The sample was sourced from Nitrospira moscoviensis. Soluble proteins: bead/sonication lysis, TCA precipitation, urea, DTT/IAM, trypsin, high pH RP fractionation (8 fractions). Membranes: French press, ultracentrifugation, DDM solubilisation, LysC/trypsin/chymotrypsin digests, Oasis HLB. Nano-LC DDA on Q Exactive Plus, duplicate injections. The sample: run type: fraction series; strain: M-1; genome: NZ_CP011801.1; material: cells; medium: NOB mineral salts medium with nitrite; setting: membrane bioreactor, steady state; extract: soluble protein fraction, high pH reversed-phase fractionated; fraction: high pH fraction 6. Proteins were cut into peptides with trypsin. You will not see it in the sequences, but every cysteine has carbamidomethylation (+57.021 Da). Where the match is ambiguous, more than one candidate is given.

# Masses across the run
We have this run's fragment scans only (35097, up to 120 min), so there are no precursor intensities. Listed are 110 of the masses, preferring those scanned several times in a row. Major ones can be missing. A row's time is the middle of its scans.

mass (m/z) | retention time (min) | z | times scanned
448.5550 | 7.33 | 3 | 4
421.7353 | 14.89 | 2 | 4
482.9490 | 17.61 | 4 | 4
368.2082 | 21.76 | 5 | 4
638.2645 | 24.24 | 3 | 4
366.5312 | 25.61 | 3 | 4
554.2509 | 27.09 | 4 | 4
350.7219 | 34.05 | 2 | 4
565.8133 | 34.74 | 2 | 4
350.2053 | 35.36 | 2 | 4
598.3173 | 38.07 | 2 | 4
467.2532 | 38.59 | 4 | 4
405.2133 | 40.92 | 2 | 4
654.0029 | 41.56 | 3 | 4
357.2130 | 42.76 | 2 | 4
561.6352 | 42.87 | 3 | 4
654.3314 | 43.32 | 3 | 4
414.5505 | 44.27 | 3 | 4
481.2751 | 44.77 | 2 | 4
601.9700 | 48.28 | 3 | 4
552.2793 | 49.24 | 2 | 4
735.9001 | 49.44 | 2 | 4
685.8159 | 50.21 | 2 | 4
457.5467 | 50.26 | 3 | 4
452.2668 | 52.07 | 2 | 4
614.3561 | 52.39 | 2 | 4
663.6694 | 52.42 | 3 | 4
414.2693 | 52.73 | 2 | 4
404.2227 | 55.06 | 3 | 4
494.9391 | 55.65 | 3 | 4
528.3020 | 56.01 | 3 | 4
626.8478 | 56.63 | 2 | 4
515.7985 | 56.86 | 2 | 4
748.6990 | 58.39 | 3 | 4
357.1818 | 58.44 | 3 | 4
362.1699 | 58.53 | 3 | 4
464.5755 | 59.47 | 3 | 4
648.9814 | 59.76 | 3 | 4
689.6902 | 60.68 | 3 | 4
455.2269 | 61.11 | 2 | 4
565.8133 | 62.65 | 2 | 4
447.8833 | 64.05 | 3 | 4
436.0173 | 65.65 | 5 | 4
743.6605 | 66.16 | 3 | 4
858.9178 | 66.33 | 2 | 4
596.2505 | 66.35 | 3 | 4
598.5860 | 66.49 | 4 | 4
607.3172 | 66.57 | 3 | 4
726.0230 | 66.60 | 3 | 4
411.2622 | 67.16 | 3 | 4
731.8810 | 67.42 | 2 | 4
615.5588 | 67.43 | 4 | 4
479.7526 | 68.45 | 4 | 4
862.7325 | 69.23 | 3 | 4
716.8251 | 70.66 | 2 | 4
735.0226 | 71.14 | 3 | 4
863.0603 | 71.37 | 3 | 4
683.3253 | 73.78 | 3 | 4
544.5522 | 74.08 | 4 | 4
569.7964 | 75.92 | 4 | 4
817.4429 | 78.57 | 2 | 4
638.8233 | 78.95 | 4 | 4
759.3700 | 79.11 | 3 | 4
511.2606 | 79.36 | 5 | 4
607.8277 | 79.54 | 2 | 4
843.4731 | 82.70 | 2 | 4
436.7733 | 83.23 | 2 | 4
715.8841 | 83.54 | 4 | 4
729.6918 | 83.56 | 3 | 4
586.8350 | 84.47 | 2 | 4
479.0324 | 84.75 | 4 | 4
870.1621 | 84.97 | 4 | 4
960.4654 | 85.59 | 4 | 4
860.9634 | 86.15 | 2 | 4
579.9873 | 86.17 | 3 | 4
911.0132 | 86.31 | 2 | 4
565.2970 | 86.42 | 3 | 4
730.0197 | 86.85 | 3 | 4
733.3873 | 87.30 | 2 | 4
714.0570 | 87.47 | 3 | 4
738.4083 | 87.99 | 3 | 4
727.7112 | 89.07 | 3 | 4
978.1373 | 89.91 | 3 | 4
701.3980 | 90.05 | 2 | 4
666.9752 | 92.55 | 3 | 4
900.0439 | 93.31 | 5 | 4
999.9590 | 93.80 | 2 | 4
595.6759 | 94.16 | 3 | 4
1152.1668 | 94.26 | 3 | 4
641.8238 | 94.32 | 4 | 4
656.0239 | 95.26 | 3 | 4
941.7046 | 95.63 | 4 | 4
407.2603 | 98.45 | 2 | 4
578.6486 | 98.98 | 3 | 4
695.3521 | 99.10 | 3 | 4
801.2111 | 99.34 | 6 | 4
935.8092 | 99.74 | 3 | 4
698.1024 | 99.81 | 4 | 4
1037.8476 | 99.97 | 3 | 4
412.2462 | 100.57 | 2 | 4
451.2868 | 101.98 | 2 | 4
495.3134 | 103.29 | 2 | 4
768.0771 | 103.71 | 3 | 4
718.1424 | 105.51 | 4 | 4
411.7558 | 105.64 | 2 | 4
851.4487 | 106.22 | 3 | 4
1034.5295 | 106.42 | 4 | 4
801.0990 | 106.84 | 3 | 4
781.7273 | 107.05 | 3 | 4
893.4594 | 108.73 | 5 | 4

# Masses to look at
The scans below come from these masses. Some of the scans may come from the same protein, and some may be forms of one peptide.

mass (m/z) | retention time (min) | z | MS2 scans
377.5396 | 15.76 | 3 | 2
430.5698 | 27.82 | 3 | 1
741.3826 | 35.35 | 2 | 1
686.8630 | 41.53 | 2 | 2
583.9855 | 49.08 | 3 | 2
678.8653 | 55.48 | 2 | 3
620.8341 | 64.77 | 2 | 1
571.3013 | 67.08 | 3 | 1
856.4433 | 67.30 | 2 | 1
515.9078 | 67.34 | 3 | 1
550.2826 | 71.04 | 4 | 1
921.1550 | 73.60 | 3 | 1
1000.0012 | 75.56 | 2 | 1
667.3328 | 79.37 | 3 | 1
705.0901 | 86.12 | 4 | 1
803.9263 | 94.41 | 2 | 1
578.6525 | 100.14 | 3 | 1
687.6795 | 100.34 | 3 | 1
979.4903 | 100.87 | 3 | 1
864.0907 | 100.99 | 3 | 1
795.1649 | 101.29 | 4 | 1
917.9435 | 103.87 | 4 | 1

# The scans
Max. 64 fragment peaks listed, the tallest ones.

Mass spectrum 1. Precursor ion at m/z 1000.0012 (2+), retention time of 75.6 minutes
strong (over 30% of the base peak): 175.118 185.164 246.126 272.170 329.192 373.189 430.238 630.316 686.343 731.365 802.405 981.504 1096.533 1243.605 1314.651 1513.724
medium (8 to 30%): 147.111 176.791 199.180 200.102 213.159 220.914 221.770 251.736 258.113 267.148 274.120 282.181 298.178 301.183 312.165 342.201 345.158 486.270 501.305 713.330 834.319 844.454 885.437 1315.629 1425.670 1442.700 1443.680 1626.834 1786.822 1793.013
Annotation: 175.12 (y1), 329.19 (y3), 430.24 (y4), 630.32 (y6), 731.37 (y7), 844.45 (y8), 981.50 (y9), 1096.53 (y10), 1243.61 (y11), 1314.65 (y12), 1442.70 (y13), 1513.72 (y14), 1626.83 (y15), 1786.82 (y16), 213.16 (b2), 373.19 (b3), 486.27 (b4), 312.17 (y3-17), 1425.67 (y13-17), 713.33 (y13-17^2+), 185.16 (a2), 200.10 (internal AQ), 246.13 (internal CI-28), 274.12 (internal CI), 345.16 (internal CIA)
Likeliest peptide: IVCIAQAFDHLTAETPGR
Probability: 99%
From: Putative Response regulator with HD domain (NITMOv2_1447, A0A0K2GAG8)

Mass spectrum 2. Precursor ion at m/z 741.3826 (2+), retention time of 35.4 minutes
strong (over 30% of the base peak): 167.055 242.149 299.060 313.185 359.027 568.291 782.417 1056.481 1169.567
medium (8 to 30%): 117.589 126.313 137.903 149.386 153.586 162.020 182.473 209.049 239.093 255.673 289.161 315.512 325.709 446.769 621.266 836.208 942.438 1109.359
Annotation: 289.16 (y2), 568.29 (y5), 782.42 (y7), 942.44 (y8), 1056.48 (y9), 1169.57 (y10), 242.15 (b3), 313.19 (b4)
Likeliest peptide: AGLALNCTIAAHNR
Probability: 90%
From: Aspartyl/glutamyl-tRNA(Asn/Gln) amidotransferase subunit B (gatB, A0A0K2GFU3)

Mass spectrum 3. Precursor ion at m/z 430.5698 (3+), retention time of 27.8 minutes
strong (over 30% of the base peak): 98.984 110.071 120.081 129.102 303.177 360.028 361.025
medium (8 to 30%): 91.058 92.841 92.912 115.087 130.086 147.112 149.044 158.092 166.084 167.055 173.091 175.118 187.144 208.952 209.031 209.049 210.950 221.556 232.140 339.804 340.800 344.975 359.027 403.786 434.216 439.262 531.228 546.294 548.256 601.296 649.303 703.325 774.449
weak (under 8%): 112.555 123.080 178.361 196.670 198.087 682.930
Annotation: 175.12 (y1), 232.14 (y2), 303.18 (y3), 434.22 (y4), 548.26 (y5), 649.30 (y6), 158.09 (y1-17), 531.23 (y5-17), 703.33 (y7-17), 120.08 (b3-18^2+), 439.26 (b5-18)
Likeliest peptide: KGAVTIATNMAGR
Probability: 99%
From: Protein translocase subunit SecA (secA, A0A0K2G7Q5)

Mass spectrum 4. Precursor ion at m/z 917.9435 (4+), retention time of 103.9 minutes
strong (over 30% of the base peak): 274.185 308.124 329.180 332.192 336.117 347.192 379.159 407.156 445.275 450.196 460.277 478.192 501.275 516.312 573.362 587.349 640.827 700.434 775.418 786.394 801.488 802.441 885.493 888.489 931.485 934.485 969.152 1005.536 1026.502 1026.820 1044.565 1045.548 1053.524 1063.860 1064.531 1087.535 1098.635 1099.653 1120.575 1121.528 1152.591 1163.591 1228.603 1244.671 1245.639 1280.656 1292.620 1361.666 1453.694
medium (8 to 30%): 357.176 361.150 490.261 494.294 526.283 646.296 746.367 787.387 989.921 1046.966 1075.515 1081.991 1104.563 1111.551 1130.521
Annotation: 347.19 (y3), 460.28 (y4), 573.36 (y5), 775.42 (y7), 888.49 (y8), 1098.64 (y10), 885.49 (y15^2+), 1163.59 (y21^2+), 969.15 (y26^3+), 1063.86 (y29^3+), 1087.54 (y30^3+), 336.12 (b3), 407.16 (b4), 478.19 (b5), 329.18 (y3-18), 934.49 (y16-17^2+), 308.12 (a3), 379.16 (a4), 450.20 (a5), 526.28 (internal PLLSD)
Likeliest peptide: N(deam)GYAAIGNPSHEESPAGEDTRDWLPLLSDLLEAK via the M+2 peak
Probability: 90%
From: Putative Response regulator with HD domain (NITMOv2_1447, A0A0K2GAG8)

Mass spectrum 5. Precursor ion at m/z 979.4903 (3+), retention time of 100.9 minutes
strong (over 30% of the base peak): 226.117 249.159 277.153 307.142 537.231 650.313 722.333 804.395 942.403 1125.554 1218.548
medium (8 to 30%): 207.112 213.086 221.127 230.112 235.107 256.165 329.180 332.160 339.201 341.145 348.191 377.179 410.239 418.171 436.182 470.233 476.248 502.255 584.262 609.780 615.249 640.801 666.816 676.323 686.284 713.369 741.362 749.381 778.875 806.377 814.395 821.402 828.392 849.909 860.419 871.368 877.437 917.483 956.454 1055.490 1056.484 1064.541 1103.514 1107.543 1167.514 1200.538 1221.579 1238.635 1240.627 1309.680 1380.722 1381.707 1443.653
Annotation: 307.14 (y2), 436.18 (y3), 537.23 (y4), 650.31 (y5), 749.38 (y6), 877.44 (y7), 1125.55 (y9), 1238.64 (y10), 1309.68 (y11), 1380.72 (y12), 917.48 (y16^2+), 277.15 (b2), 348.19 (b3), 741.36 (b7), 828.39 (b8), 956.45 (b9), 1103.51 (b10), 1218.55 (b11), 609.78 (b11^2+), 1443.65 (b13), 722.33 (b13^2+), 778.88 (b14^2+), 814.40 (b15^2+), 849.91 (b16^2+), 418.17 (y3-18), 860.42 (y7-17), 1107.54 (y9-18), 1200.54 (b11-18), 249.16 (a2), 713.37 (a7), 213.09 (internal DP), 226.12 (internal PQ), 230.11 (internal TQ), 256.17 (internal LAA), 329.18 (internal TQV), 339.20 (internal PQL), 341.15 (internal DPQ), 377.18 (internal FTQ), 410.24 (internal PQLA), 476.25 (internal FTQV)
Likeliest peptide: YIAGQAHSQFDPQLAALFTQVITECK
Probability: 99%
From: Putative Response regulator with HD domain (NITMOv2_1447, A0A0K2GAG8)

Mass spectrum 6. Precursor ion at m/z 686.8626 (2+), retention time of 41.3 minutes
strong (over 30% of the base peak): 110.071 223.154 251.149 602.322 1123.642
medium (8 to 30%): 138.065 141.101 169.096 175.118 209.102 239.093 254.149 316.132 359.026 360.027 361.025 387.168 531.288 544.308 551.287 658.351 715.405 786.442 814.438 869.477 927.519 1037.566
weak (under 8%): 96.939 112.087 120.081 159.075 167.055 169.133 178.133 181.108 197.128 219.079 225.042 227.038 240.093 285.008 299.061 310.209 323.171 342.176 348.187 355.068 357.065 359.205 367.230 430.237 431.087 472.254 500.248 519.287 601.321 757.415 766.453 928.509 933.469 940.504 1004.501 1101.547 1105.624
Annotation: 175.12 (y1), 359.21 (y3), 430.24 (y4), 531.29 (y5), 602.32 (y6), 715.41 (y7), 786.44 (y8), 933.47 (y9), 1004.50 (y10), 551.29 (y11^2+), 159.08 (b2), 342.18 (y3-17), 869.48 (y9-64), 1037.57 (y11-64), 519.29 (y11-64^2+), 254.15 (b3-18), 316.13 (internal PAM(ox)), 387.17 (internal PAM(ox)A), 500.25 (internal PAM(ox)AI), 112.09 (imm. R-17)
Likeliest peptide: ASLPAM(ox)AIATAPSR
Probability: 99%
From: Putative Response regulator with HD domain (NITMOv2_1447, A0A0K2GAG8)
Another precursor seems to contribute: HIPVIGVGGPVGSGK, 2+, precursor 687.39. Ions: 251.15 (b2), 348.19 (y4), 544.31 (y6), 658.35 (y8), 757.42 (y9), 814.44 (y10), 927.52 (y11), 1123.64 (y13)

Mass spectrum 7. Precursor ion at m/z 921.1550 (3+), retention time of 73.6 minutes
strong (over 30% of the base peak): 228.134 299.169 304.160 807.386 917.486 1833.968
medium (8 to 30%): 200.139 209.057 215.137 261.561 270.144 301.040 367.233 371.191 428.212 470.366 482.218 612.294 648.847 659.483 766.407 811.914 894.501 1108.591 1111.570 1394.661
Annotation: 766.41 (y6), 894.50 (y7), 1108.59 (y9), 811.91 (y14^2+), 228.13 (b2), 299.17 (b3), 200.14 (a2), 428.21 (internal NALE), 612.29 (internal PLSDQA)
Likeliest peptide: INALESSLTPLSDQALVDKTQDFKK
Probability: 90%
From: Protein translocase subunit SecA (secA, A0A0K2G7Q5)

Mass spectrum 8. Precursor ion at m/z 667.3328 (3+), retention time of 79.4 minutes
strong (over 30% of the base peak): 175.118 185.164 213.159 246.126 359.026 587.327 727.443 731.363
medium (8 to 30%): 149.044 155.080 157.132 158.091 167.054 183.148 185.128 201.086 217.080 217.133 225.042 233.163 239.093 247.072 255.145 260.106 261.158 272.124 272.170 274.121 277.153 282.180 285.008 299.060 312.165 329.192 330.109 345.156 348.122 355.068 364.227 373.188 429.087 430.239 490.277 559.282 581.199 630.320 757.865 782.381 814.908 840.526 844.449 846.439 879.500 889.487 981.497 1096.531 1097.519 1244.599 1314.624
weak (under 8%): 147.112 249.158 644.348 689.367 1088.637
Compared with scan 1, the neutral mass is about 0.99 Da heavier. Shared peaks include scan 1's y3, y4, y6, y7, y8, y9, y10 and y12.
Annotation: 175.12 (y1), 329.19 (y3), 430.24 (y4), 559.28 (y5), 630.32 (y6), 731.36 (y7), 844.45 (y8), 981.50 (y9), 1096.53 (y10), 1314.62 (y12), 757.87 (y14^2+), 213.16 (b2), 373.19 (b3), 158.09 (y1-17), 312.17 (y3-17), 185.16 (a2), 272.12 (internal AQ(deam)A), 345.16 (internal CIA)
Likeliest peptide: IVCIAQ(deam)AFDHLTAETPGR
Probability: 90%
From: Putative Response regulator with HD domain (NITMOv2_1447, A0A0K2GAG8)

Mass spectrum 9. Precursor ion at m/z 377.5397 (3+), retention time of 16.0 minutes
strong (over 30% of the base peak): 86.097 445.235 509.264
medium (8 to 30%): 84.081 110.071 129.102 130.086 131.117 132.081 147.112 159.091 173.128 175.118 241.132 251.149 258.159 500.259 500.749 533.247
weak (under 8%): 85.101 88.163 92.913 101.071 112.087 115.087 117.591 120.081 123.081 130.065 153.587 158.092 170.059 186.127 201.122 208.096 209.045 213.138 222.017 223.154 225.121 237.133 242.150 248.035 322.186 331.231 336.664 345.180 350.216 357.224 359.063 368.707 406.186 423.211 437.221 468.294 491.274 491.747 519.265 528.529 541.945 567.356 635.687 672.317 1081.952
Annotation: 175.12 (y1), 533.25 (y4), 345.18 (y5^2+), 445.24 (y7^2+), 509.26 (y8^2+), 242.15 (b2), 158.09 (y1-17), 672.32 (y5-17), 336.66 (y5-17^2+), 500.26 (y8-18^2+), 500.75 (y8-17^2+), 225.12 (b2-17), 173.13 (internal SL-28), 201.12 (internal SL), 357.22 (internal SLR), 86.10 (imm. L/I), 101.07 (imm. Q), 112.09 (imm. R-17)
Likeliest peptide: LQSLRPCTR
Probability: 99%
From: Protein translocase subunit SecA (secA, A0A0K2G7Q5)

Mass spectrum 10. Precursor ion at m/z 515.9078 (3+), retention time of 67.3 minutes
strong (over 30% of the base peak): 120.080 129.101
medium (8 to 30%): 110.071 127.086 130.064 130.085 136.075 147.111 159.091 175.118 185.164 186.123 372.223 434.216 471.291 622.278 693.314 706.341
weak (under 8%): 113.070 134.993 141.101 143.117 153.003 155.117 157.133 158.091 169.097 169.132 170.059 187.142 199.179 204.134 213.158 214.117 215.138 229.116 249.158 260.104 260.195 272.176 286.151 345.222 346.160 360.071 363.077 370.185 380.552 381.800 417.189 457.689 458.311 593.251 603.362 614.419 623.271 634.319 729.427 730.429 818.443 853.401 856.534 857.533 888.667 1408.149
Annotation: 175.12 (y1), 434.22 (y3), 622.28 (y5), 693.31 (y6), 593.25 (b5), 706.34 (b6), 853.40 (b7), 158.09 (y1-17), 286.15 (y2-17), 417.19 (y3-17), 229.12 (internal DL), 260.10 (internal MQ), 120.08 (imm. F), 136.08 (imm. Y)
Likeliest peptide: KEGYDLFAGMMQR
Probability: 98%
From: Protein translocase subunit SecA (secA, A0A0K2G7Q5)

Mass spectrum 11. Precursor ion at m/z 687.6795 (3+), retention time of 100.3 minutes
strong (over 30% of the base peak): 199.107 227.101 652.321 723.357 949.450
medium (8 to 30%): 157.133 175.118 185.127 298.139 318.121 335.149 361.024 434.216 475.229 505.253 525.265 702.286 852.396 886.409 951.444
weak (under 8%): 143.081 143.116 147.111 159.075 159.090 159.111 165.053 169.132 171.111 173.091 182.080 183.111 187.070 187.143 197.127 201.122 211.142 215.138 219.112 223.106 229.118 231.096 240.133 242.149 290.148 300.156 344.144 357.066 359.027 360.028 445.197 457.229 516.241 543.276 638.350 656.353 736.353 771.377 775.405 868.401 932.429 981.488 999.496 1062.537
Annotation: 175.12 (y1), 335.15 (y2), 434.22 (y3), 505.25 (y4), 652.32 (y5), 723.36 (y6), 852.40 (y7), 949.45 (y8), 475.23 (y8^2+), 1062.54 (y9), 185.13 (b2), 543.28 (b6), 656.35 (b7), 771.38 (b8), 886.41 (b9), 999.50 (b10), 318.12 (y2-17), 932.43 (y8-17), 525.27 (b6-18), 638.35 (b7-18), 868.40 (b9-18), 981.49 (b10-18), 157.13 (a2), 143.08 (internal AA), 143.12 (internal AV-28), 159.08 (internal GE-28), 171.11 (internal AV), 187.07 (internal GE), 187.14 (internal TL-28), 197.13 (internal TL-18), 199.11 (internal PE-28), 201.12 (internal LD-28), 211.14 (internal LP), 215.14 (internal TL), 219.11 (internal AF), 227.10 (internal PE), 229.12 (internal LD), 231.10 (internal ET), 290.15 (internal AFA), 298.14 (internal PEA), 344.14 (internal LDD), 457.23 (internal LDDI), 516.24 (internal PEAFA)
Likeliest peptide: LAAGETLDDILPEAFAVCR
Probability: 99%
From: Protein translocase subunit SecA (secA, A0A0K2G7Q5)

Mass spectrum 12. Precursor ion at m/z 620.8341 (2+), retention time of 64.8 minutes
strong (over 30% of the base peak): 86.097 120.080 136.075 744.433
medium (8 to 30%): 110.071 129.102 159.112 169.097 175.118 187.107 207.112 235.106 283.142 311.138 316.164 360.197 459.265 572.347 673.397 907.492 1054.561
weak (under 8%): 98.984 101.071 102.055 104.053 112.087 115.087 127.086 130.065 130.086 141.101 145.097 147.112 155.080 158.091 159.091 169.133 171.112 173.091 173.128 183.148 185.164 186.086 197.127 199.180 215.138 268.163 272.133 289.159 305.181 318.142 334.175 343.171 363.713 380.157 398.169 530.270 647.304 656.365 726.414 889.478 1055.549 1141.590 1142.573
Annotation: 175.12 (y1), 289.16 (y2), 360.20 (y3), 459.27 (y4), 572.35 (y5), 673.40 (y6), 744.43 (y7), 907.49 (y8), 1054.56 (y9), 1141.59 (y10), 187.11 (b2), 334.18 (b3), 158.09 (y1-17), 272.13 (y2-17), 343.17 (y3-17), 656.37 (y6-17), 726.41 (y7-18), 363.71 (y7-18^2+), 889.48 (y8-18), 169.10 (b2-18), 316.16 (b3-18), 159.11 (a2), 145.10 (internal AT-28), 155.08 (internal AT-18), 171.11 (internal VA), 173.09 (internal AT), 186.09 (internal AN), 197.13 (internal TL-18), 207.11 (internal SF-28), 215.14 (internal TL), 235.11 (internal SF), 283.14 (internal FY-28), 311.14 (internal FY), 380.16 (internal SFY-18), 398.17 (internal SFY), 86.10 (imm. L/I), 112.09 (imm. R-17), 120.08 (imm. F), 136.08 (imm. Y)
Likeliest peptide: VSFYATLVANR
Probability: 99%
From: Putative Response regulator with HD domain (NITMOv2_1447, A0A0K2GAG8)

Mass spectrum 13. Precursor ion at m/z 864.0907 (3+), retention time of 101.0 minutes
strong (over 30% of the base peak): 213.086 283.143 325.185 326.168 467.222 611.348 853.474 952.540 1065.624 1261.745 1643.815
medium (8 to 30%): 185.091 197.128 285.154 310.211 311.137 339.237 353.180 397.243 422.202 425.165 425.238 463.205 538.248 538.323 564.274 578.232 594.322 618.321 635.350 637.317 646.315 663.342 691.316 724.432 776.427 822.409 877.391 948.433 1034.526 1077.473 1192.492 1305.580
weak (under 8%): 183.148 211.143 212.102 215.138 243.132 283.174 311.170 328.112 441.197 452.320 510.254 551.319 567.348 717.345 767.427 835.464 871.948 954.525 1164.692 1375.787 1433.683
Annotation: 463.21 (y3), 578.23 (y4), 691.32 (y5), 877.39 (y6), 948.43 (y7), 1077.47 (y8), 1192.49 (y9), 1305.58 (y10), 1433.68 (y11), 717.35 (y11^2+), 1643.82 (y13), 822.41 (y13^2+), 871.95 (y14^2+), 1034.53 (y17^2+), 311.14 (b2), 283.14 (a2), 310.21 (internal LVP), 326.17 (internal PDL), 328.11 (internal DPD), 339.24 (internal PLK), 425.17 (internal PDPD), 425.24 (internal PDLV), 441.20 (internal DPDL), 452.32 (internal PLKL), 538.25 (internal PDPDL), 567.35 (internal PLKLD), 637.32 (internal PDPDLV)
Likeliest peptide: YFPDPDLVPLKLDEAWIDQCR
Probability: 99%
From: Aspartyl/glutamyl-tRNA(Asn/Gln) amidotransferase subunit B (gatB, A0A0K2GFU3)

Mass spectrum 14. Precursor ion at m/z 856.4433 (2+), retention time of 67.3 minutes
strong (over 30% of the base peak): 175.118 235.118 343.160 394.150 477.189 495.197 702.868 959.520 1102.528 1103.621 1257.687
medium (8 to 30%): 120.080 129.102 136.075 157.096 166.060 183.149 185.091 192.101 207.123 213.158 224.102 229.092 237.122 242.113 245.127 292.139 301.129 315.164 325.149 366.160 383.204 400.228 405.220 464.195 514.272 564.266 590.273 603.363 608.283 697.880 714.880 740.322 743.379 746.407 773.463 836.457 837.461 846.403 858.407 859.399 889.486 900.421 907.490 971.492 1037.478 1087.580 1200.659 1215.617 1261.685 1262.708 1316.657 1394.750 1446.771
Annotation: 175.12 (y1), 603.36 (y5), 773.46 (y7), 959.52 (y9), 1087.58 (y10), 1200.66 (y11), 1257.69 (y12), 1394.75 (y13), 697.88 (y13^2+), 746.41 (y14^2+), 292.14 (internal PHG), 405.22 (internal PHGL), 120.08 (imm. F), 136.08 (imm. Y)
Likeliest peptide: GYPHGLQGEGIPFLAR
Probability: 99%
From: Putative Response regulator with HD domain (NITMOv2_1447, A0A0K2GAG8)
Another precursor seems to contribute: YTPSGTPVASFGLAVSR, 2+, precursor 855.44. Ions: 836.46 (y8), 907.49 (y9), 1103.62 (y11), 1261.69 (y13)

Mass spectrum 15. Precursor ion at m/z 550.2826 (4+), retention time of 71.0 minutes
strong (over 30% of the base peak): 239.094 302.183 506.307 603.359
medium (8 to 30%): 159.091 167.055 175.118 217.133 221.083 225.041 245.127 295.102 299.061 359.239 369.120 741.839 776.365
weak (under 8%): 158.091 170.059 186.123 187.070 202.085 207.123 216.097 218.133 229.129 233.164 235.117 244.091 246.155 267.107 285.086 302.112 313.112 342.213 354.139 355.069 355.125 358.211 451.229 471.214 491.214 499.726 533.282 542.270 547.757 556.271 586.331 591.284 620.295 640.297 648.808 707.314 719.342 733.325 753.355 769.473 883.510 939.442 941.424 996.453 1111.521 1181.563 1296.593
Annotation: 175.12 (y1), 246.16 (y2), 359.24 (y3), 506.31 (y4), 603.36 (y5), 302.18 (y5^2+), 302.11 (b2), 707.31 (b6), 941.42 (b8), 471.21 (b8^2+), 499.73 (b9^2+), 1111.52 (b10), 556.27 (b10^2+), 620.30 (b11^2+), 648.81 (b12^2+), 741.84 (b14^2+), 158.09 (y1-17), 229.13 (y2-17), 342.21 (y3-17), 586.33 (y5-17), 491.21 (b9-17^2+), 547.76 (b10-17^2+), 640.30 (b12-17^2+), 733.33 (b14-17^2+), 186.12 (internal GK), 187.07 (internal GE), 207.12 (internal PH-28), 217.13 (internal PF-28), 235.12 (internal PH), 244.09 (internal GEG), 245.13 (internal PF), 358.21 (internal IPF), 533.28 (internal PHGLQ), 159.09 (imm. W)
Likeliest peptide: WDGKGYPHGLQGEGIPFLAR
Probability: 99%
From: Putative Response regulator with HD domain (NITMOv2_1447, A0A0K2GAG8)

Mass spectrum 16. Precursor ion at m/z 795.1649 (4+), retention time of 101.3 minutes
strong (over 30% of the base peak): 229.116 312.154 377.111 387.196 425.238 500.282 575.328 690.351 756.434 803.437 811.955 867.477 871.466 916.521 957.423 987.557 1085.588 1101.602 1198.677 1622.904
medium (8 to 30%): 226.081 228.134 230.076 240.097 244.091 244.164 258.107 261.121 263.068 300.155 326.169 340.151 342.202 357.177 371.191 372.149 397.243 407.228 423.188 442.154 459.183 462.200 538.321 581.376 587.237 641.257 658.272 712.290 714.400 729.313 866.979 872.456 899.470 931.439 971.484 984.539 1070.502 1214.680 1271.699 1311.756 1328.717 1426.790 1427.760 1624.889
Annotation: 387.20 (y3), 500.28 (y4), 756.43 (y6), 871.47 (y7), 984.54 (y8), 1085.59 (y9), 1198.68 (y10), 1311.76 (y11), 1426.79 (y12), 1622.90 (y14), 811.96 (y14^2+), 459.18 (b5), 587.24 (b6), 658.27 (b7), 729.31 (b8), 957.42 (b10), 1070.50 (b11), 803.44 (y14-17^2+), 866.98 (y15-18^2+), 867.48 (y15-17^2+), 1101.60 (y19-18^2+), 442.15 (b5-17), 641.26 (b7-17), 712.29 (b8-17), 226.08 (internal NE-18), 228.13 (internal LN), 229.12 (internal LD), 230.08 (internal DN), 240.10 (internal EQ-18), 244.09 (internal NE), 258.11 (internal EQ), 300.16 (internal ALD), 312.15 (internal PVD), 326.17 (internal LPD), 342.20 (internal LDI), 357.18 (internal LNE), 371.19 (internal AALD), 372.15 (internal NEQ), 425.24 (internal PVDL), 538.32 (internal PVDLI)
Likeliest peptide: SADNAQAALDILNEQPVDLITLDQKLPDR via the M+1 peak
Probability: 98%
From: Putative Response regulator with HD domain (NITMOv2_1447, A0A0K2GAG8)

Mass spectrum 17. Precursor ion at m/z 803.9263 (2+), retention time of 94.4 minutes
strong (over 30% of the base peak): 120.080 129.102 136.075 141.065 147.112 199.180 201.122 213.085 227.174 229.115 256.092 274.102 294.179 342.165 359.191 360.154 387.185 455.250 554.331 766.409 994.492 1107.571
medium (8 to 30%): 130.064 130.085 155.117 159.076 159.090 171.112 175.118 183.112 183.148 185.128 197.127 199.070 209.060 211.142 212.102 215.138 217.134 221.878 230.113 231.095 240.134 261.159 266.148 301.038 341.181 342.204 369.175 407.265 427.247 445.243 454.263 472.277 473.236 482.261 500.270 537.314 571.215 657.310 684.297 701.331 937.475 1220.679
Annotation: 147.11 (y1), 294.18 (y2), 407.27 (y3), 554.33 (y4), 766.41 (y6), 937.48 (y8), 994.49 (y9), 1107.57 (y10), 1220.68 (y11), 159.08 (b2), 274.10 (b3), 387.19 (b4), 500.27 (b5), 129.10 (y1-18), 130.09 (y1-17), 141.07 (b2-18), 256.09 (b3-18), 369.18 (b4-18), 482.26 (b5-18), 359.19 (a4), 472.28 (a5), 171.11 (internal LG), 199.18 (internal IL-28), 201.12 (internal DI-28), 212.10 (internal NP), 213.09 (internal PD), 227.17 (internal IL), 229.12 (internal DI), 261.16 (internal FL), 342.20 (internal DIL), 360.15 (internal PDF), 473.24 (internal PDFL), 120.08 (imm. F)
Likeliest peptide: GTDILLGGNPDFLFK
Probability: 99%
From: Protein translocase subunit SecA (secA, A0A0K2G7Q5)

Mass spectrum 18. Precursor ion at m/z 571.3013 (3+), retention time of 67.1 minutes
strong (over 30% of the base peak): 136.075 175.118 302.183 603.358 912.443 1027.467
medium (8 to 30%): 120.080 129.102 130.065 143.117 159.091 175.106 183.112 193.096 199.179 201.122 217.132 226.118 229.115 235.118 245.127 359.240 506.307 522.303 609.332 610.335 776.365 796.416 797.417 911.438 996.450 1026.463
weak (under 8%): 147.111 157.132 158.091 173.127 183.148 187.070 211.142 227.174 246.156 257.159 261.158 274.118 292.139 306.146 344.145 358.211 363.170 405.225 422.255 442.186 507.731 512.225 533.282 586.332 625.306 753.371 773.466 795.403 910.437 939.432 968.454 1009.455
The same neutral mass as scan 14, at another charge and at about the same time. The peaks in common include scan 14's y1, y5 and y7.
Annotation: 175.12 (y1), 246.16 (y2), 359.24 (y3), 506.31 (y4), 603.36 (y5), 302.18 (y5^2+), 773.47 (y7), 512.23 (b5), 625.31 (b6), 753.37 (b7), 939.43 (b9), 996.45 (b10), 158.09 (y1-17), 586.33 (y5-17), 193.10 (a2), 911.44 (a9), 968.45 (a10), 292.14 (internal PHG), 358.21 (internal IPF), 405.23 (internal PHGL), 533.28 (internal PHGLQ), 120.08 (imm. F), 136.08 (imm. Y)
Likeliest peptide: GYPHGLQGEGIPFLAR
Probability: 99%
From: Putative Response regulator with HD domain (NITMOv2_1447, A0A0K2GAG8)
Another precursor seems to contribute: IDDWSTFVR, 2+, precursor 569.78. Ions: 344.15 (b3), 522.30 (y4), 609.33 (y5), 910.44 (y7)

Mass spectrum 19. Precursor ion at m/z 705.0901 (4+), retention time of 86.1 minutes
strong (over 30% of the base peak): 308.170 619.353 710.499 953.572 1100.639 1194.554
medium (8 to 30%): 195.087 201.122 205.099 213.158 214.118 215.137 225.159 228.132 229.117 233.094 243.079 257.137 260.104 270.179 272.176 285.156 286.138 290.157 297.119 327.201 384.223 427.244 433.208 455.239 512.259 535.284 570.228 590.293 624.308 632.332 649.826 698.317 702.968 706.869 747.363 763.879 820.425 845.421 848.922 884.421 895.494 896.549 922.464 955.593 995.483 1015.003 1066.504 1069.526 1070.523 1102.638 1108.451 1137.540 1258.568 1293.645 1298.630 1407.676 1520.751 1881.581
Annotation: 632.33 (y6), 747.36 (y7), 884.42 (y8), 1069.53 (y10), 1298.63 (y12), 649.83 (y12^2+), 763.88 (y14^2+), 820.43 (y15^2+), 848.92 (y16^2+), 922.46 (y17^2+), 1015.00 (y19^2+), 270.18 (b3), 995.48 (y9-17), 590.29 (y11-18^2+), 1070.52 (y20-17^2+), 512.26 (b5-18), 286.14 (internal GLD), 433.21 (internal FGLD)
Likeliest peptide: GLVEMMQGQFGLDITQGKHDEGASLR
Probability: 90%
From: Protein translocase subunit SecA (secA, A0A0K2G7Q5)
Another precursor seems to contribute: IVGGVAVINVGAATETEMKEK, 3+, precursor 706.05. Ions: 213.16 (b2), 327.20 (b4), 535.28 (y4), 1066.50 (y9), 1137.54 (y10), 1194.55 (y11), 1407.68 (y13), 1520.75 (y14)

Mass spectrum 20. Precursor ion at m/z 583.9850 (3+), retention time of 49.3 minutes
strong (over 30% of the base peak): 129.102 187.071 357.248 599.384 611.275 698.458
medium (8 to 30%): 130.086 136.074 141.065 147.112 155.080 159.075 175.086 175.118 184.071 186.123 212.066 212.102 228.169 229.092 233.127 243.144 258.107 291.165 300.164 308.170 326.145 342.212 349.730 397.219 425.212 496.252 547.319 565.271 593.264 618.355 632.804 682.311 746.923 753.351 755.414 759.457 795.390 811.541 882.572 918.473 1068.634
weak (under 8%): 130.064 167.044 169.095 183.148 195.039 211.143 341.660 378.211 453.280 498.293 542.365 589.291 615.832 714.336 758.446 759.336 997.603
Annotation: 147.11 (y1), 599.38 (b6), 129.10 (y1-18), 130.09 (y1-17), 186.12 (y2-18), 136.07 (imm. Y)
Likeliest peptide: TLVATLPM(ox)YLNALEGK
Probability: 55%
From: Protein translocase subunit SecA (secA, A0A0K2G7Q5), if the peptide is right

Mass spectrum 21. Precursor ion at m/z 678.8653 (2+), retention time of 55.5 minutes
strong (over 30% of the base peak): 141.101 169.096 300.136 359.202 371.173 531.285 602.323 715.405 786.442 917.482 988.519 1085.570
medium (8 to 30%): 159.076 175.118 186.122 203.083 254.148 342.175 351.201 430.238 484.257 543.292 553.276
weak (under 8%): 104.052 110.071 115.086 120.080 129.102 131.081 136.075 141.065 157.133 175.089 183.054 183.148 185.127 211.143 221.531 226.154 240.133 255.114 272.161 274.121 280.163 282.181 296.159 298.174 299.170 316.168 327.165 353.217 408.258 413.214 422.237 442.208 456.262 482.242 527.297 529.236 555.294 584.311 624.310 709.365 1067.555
Compared with scan 6, the neutral mass is about 15.99 Da lighter. Shared peaks include scan 6's b2, y1, y3, y4, y5, y6, y7 and y8. Moved by the same mass, divided by the ion's charge: that scan's y9 to 917.48, y10 to 988.52, y11^2+ to 543.29.
Annotation: 175.12 (y1), 359.20 (y3), 430.24 (y4), 531.29 (y5), 602.32 (y6), 715.41 (y7), 786.44 (y8), 917.48 (y9), 988.52 (y10), 1085.57 (y11), 543.29 (y11^2+), 159.08 (b2), 272.16 (b3), 342.18 (y3-17), 413.21 (y4-17), 584.31 (y6-18), 1067.56 (y11-18), 141.07 (b2-18), 254.15 (b3-18), 351.20 (b4-18), 422.24 (b5-18), 553.28 (b6-18), 624.31 (b7-18), 131.08 (a2), 141.10 (internal PA-28), 157.13 (internal AI-28), 169.10 (internal PA), 175.09 (internal AM-28), 183.15 (internal LP-28), 185.13 (internal AI), 203.08 (internal AM), 211.14 (internal LP), 274.12 (internal AMA), 280.16 (internal SLP-18), 282.18 (internal LPA), 298.17 (internal SLP), 300.14 (internal PAM), 316.17 (internal MAI), 371.17 (internal PAMA), 484.26 (internal PAMAI), 555.29 (internal PAMAIA), 104.05 (imm. M)
Likeliest peptide: ASLPAMAIATAPSR
Probability: 99%
From: Putative Response regulator with HD domain (NITMOv2_1447, A0A0K2GAG8)

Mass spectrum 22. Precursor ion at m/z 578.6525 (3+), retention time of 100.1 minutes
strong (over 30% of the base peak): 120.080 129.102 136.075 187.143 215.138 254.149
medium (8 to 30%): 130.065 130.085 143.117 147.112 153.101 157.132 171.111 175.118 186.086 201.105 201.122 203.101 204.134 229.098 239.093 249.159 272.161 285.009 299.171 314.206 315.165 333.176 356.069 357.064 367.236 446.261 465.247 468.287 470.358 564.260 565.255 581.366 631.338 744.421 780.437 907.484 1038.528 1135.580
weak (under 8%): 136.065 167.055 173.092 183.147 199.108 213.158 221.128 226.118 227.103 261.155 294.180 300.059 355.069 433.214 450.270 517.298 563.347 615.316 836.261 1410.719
Annotation: 147.11 (y1), 204.13 (y2), 333.18 (y3), 446.26 (y4), 517.30 (y5), 631.34 (y6), 744.42 (y7), 907.48 (y8), 1038.53 (y9), 1135.58 (y10), 215.14 (b2), 314.21 (b3), 129.10 (y1-18), 130.09 (y1-17), 315.17 (y3-18), 367.24 (b4-18), 468.29 (b5-18), 581.37 (b6-18), 187.14 (a2), 143.12 (internal VA-28), 171.11 (internal VA), 173.09 (internal AT), 186.09 (internal NA), 201.11 (internal PM-28), 213.16 (internal LV), 229.10 (internal PM), 254.15 (internal VAT-18), 272.16 (internal VAT), 299.17 (internal LNA), 136.08 (imm. Y)
Likeliest peptide: TLVATLPMYLNALEGK
Probability: 99%
From: Protein translocase subunit SecA (secA, A0A0K2G7Q5)

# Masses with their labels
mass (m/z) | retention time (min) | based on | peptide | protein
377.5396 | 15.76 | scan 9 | LQSLRPCTR | secA
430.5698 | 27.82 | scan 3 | KGAVTIATNMAGR | secA
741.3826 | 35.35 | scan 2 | AGLALNCTIAAHNR | gatB
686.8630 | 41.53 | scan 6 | ASLPAM(ox)AIATAPSR | Putative Response regulator with HD domain (A0A0K2GAG8)
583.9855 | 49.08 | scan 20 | TLVATLPM(ox)YLNALEGK (uncertain) | secA, if the peptide is right
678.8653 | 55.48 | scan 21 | ASLPAMAIATAPSR | Putative Response regulator with HD domain (A0A0K2GAG8)
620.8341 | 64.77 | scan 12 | VSFYATLVANR | Putative Response regulator with HD domain (A0A0K2GAG8)
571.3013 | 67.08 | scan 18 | GYPHGLQGEGIPFLAR | Putative Response regulator with HD domain (A0A0K2GAG8)
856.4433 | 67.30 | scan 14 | GYPHGLQGEGIPFLAR | Putative Response regulator with HD domain (A0A0K2GAG8)
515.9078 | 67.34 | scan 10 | KEGYDLFAGMMQR | secA
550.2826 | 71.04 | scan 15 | WDGKGYPHGLQGEGIPFLAR | Putative Response regulator with HD domain (A0A0K2GAG8)
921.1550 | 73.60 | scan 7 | INALESSLTPLSDQALVDKTQDFKK | secA
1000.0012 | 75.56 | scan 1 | IVCIAQAFDHLTAETPGR | Putative Response regulator with HD domain (A0A0K2GAG8)
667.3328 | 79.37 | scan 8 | IVCIAQ(deam)AFDHLTAETPGR | Putative Response regulator with HD domain (A0A0K2GAG8)
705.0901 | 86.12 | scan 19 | GLVEMMQGQFGLDITQGKHDEGASLR | secA
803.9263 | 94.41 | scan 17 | GTDILLGGNPDFLFK | secA
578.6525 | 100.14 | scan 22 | TLVATLPMYLNALEGK | secA
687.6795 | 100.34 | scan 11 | LAAGETLDDILPEAFAVCR | secA
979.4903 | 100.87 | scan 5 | YIAGQAHSQFDPQLAALFTQVITECK | Putative Response regulator with HD domain (A0A0K2GAG8)
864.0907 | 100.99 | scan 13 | YFPDPDLVPLKLDEAWIDQCR | gatB
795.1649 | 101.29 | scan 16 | SADNAQAALDILNEQPVDLITLDQKLPDR via the M+1 peak | Putative Response regulator with HD domain (A0A0K2GAG8)
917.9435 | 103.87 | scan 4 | N(deam)GYAAIGNPSHEESPAGEDTRDWLPLLSDLLEAK via the M+2 peak | Putative Response regulator with HD domain (A0A0K2GAG8)

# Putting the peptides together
- Scans 1, 4, 5, 6, 8, 12, 14, 15, 16, 18 and 21: 8 peptides of Putative Response regulator with HD domain (NITMOv2_1447, A0A0K2GAG8). These scans cover residues 38-66, 160-193, 204-214, 289-326 and 337-376 of its 380 residues.
- Scans 2 and 13: 2 peptides of Aspartyl/glutamyl-tRNA(Asn/Gln) amidotransferase subunit B (gatB, A0A0K2GFU3). These scans cover residues 62-75 and 271-291 of its 476 residues.
- Scans 3, 7, 9, 10, 11, 17, 19 and 22: 8 peptides of Protein translocase subunit SecA (secA, A0A0K2G7Q5). These scans cover residues 28-52, 54-72, 109-124, 176-184, 498-525, 714-739 and 816-828 of its 907 residues. Scan 20 may belong here too.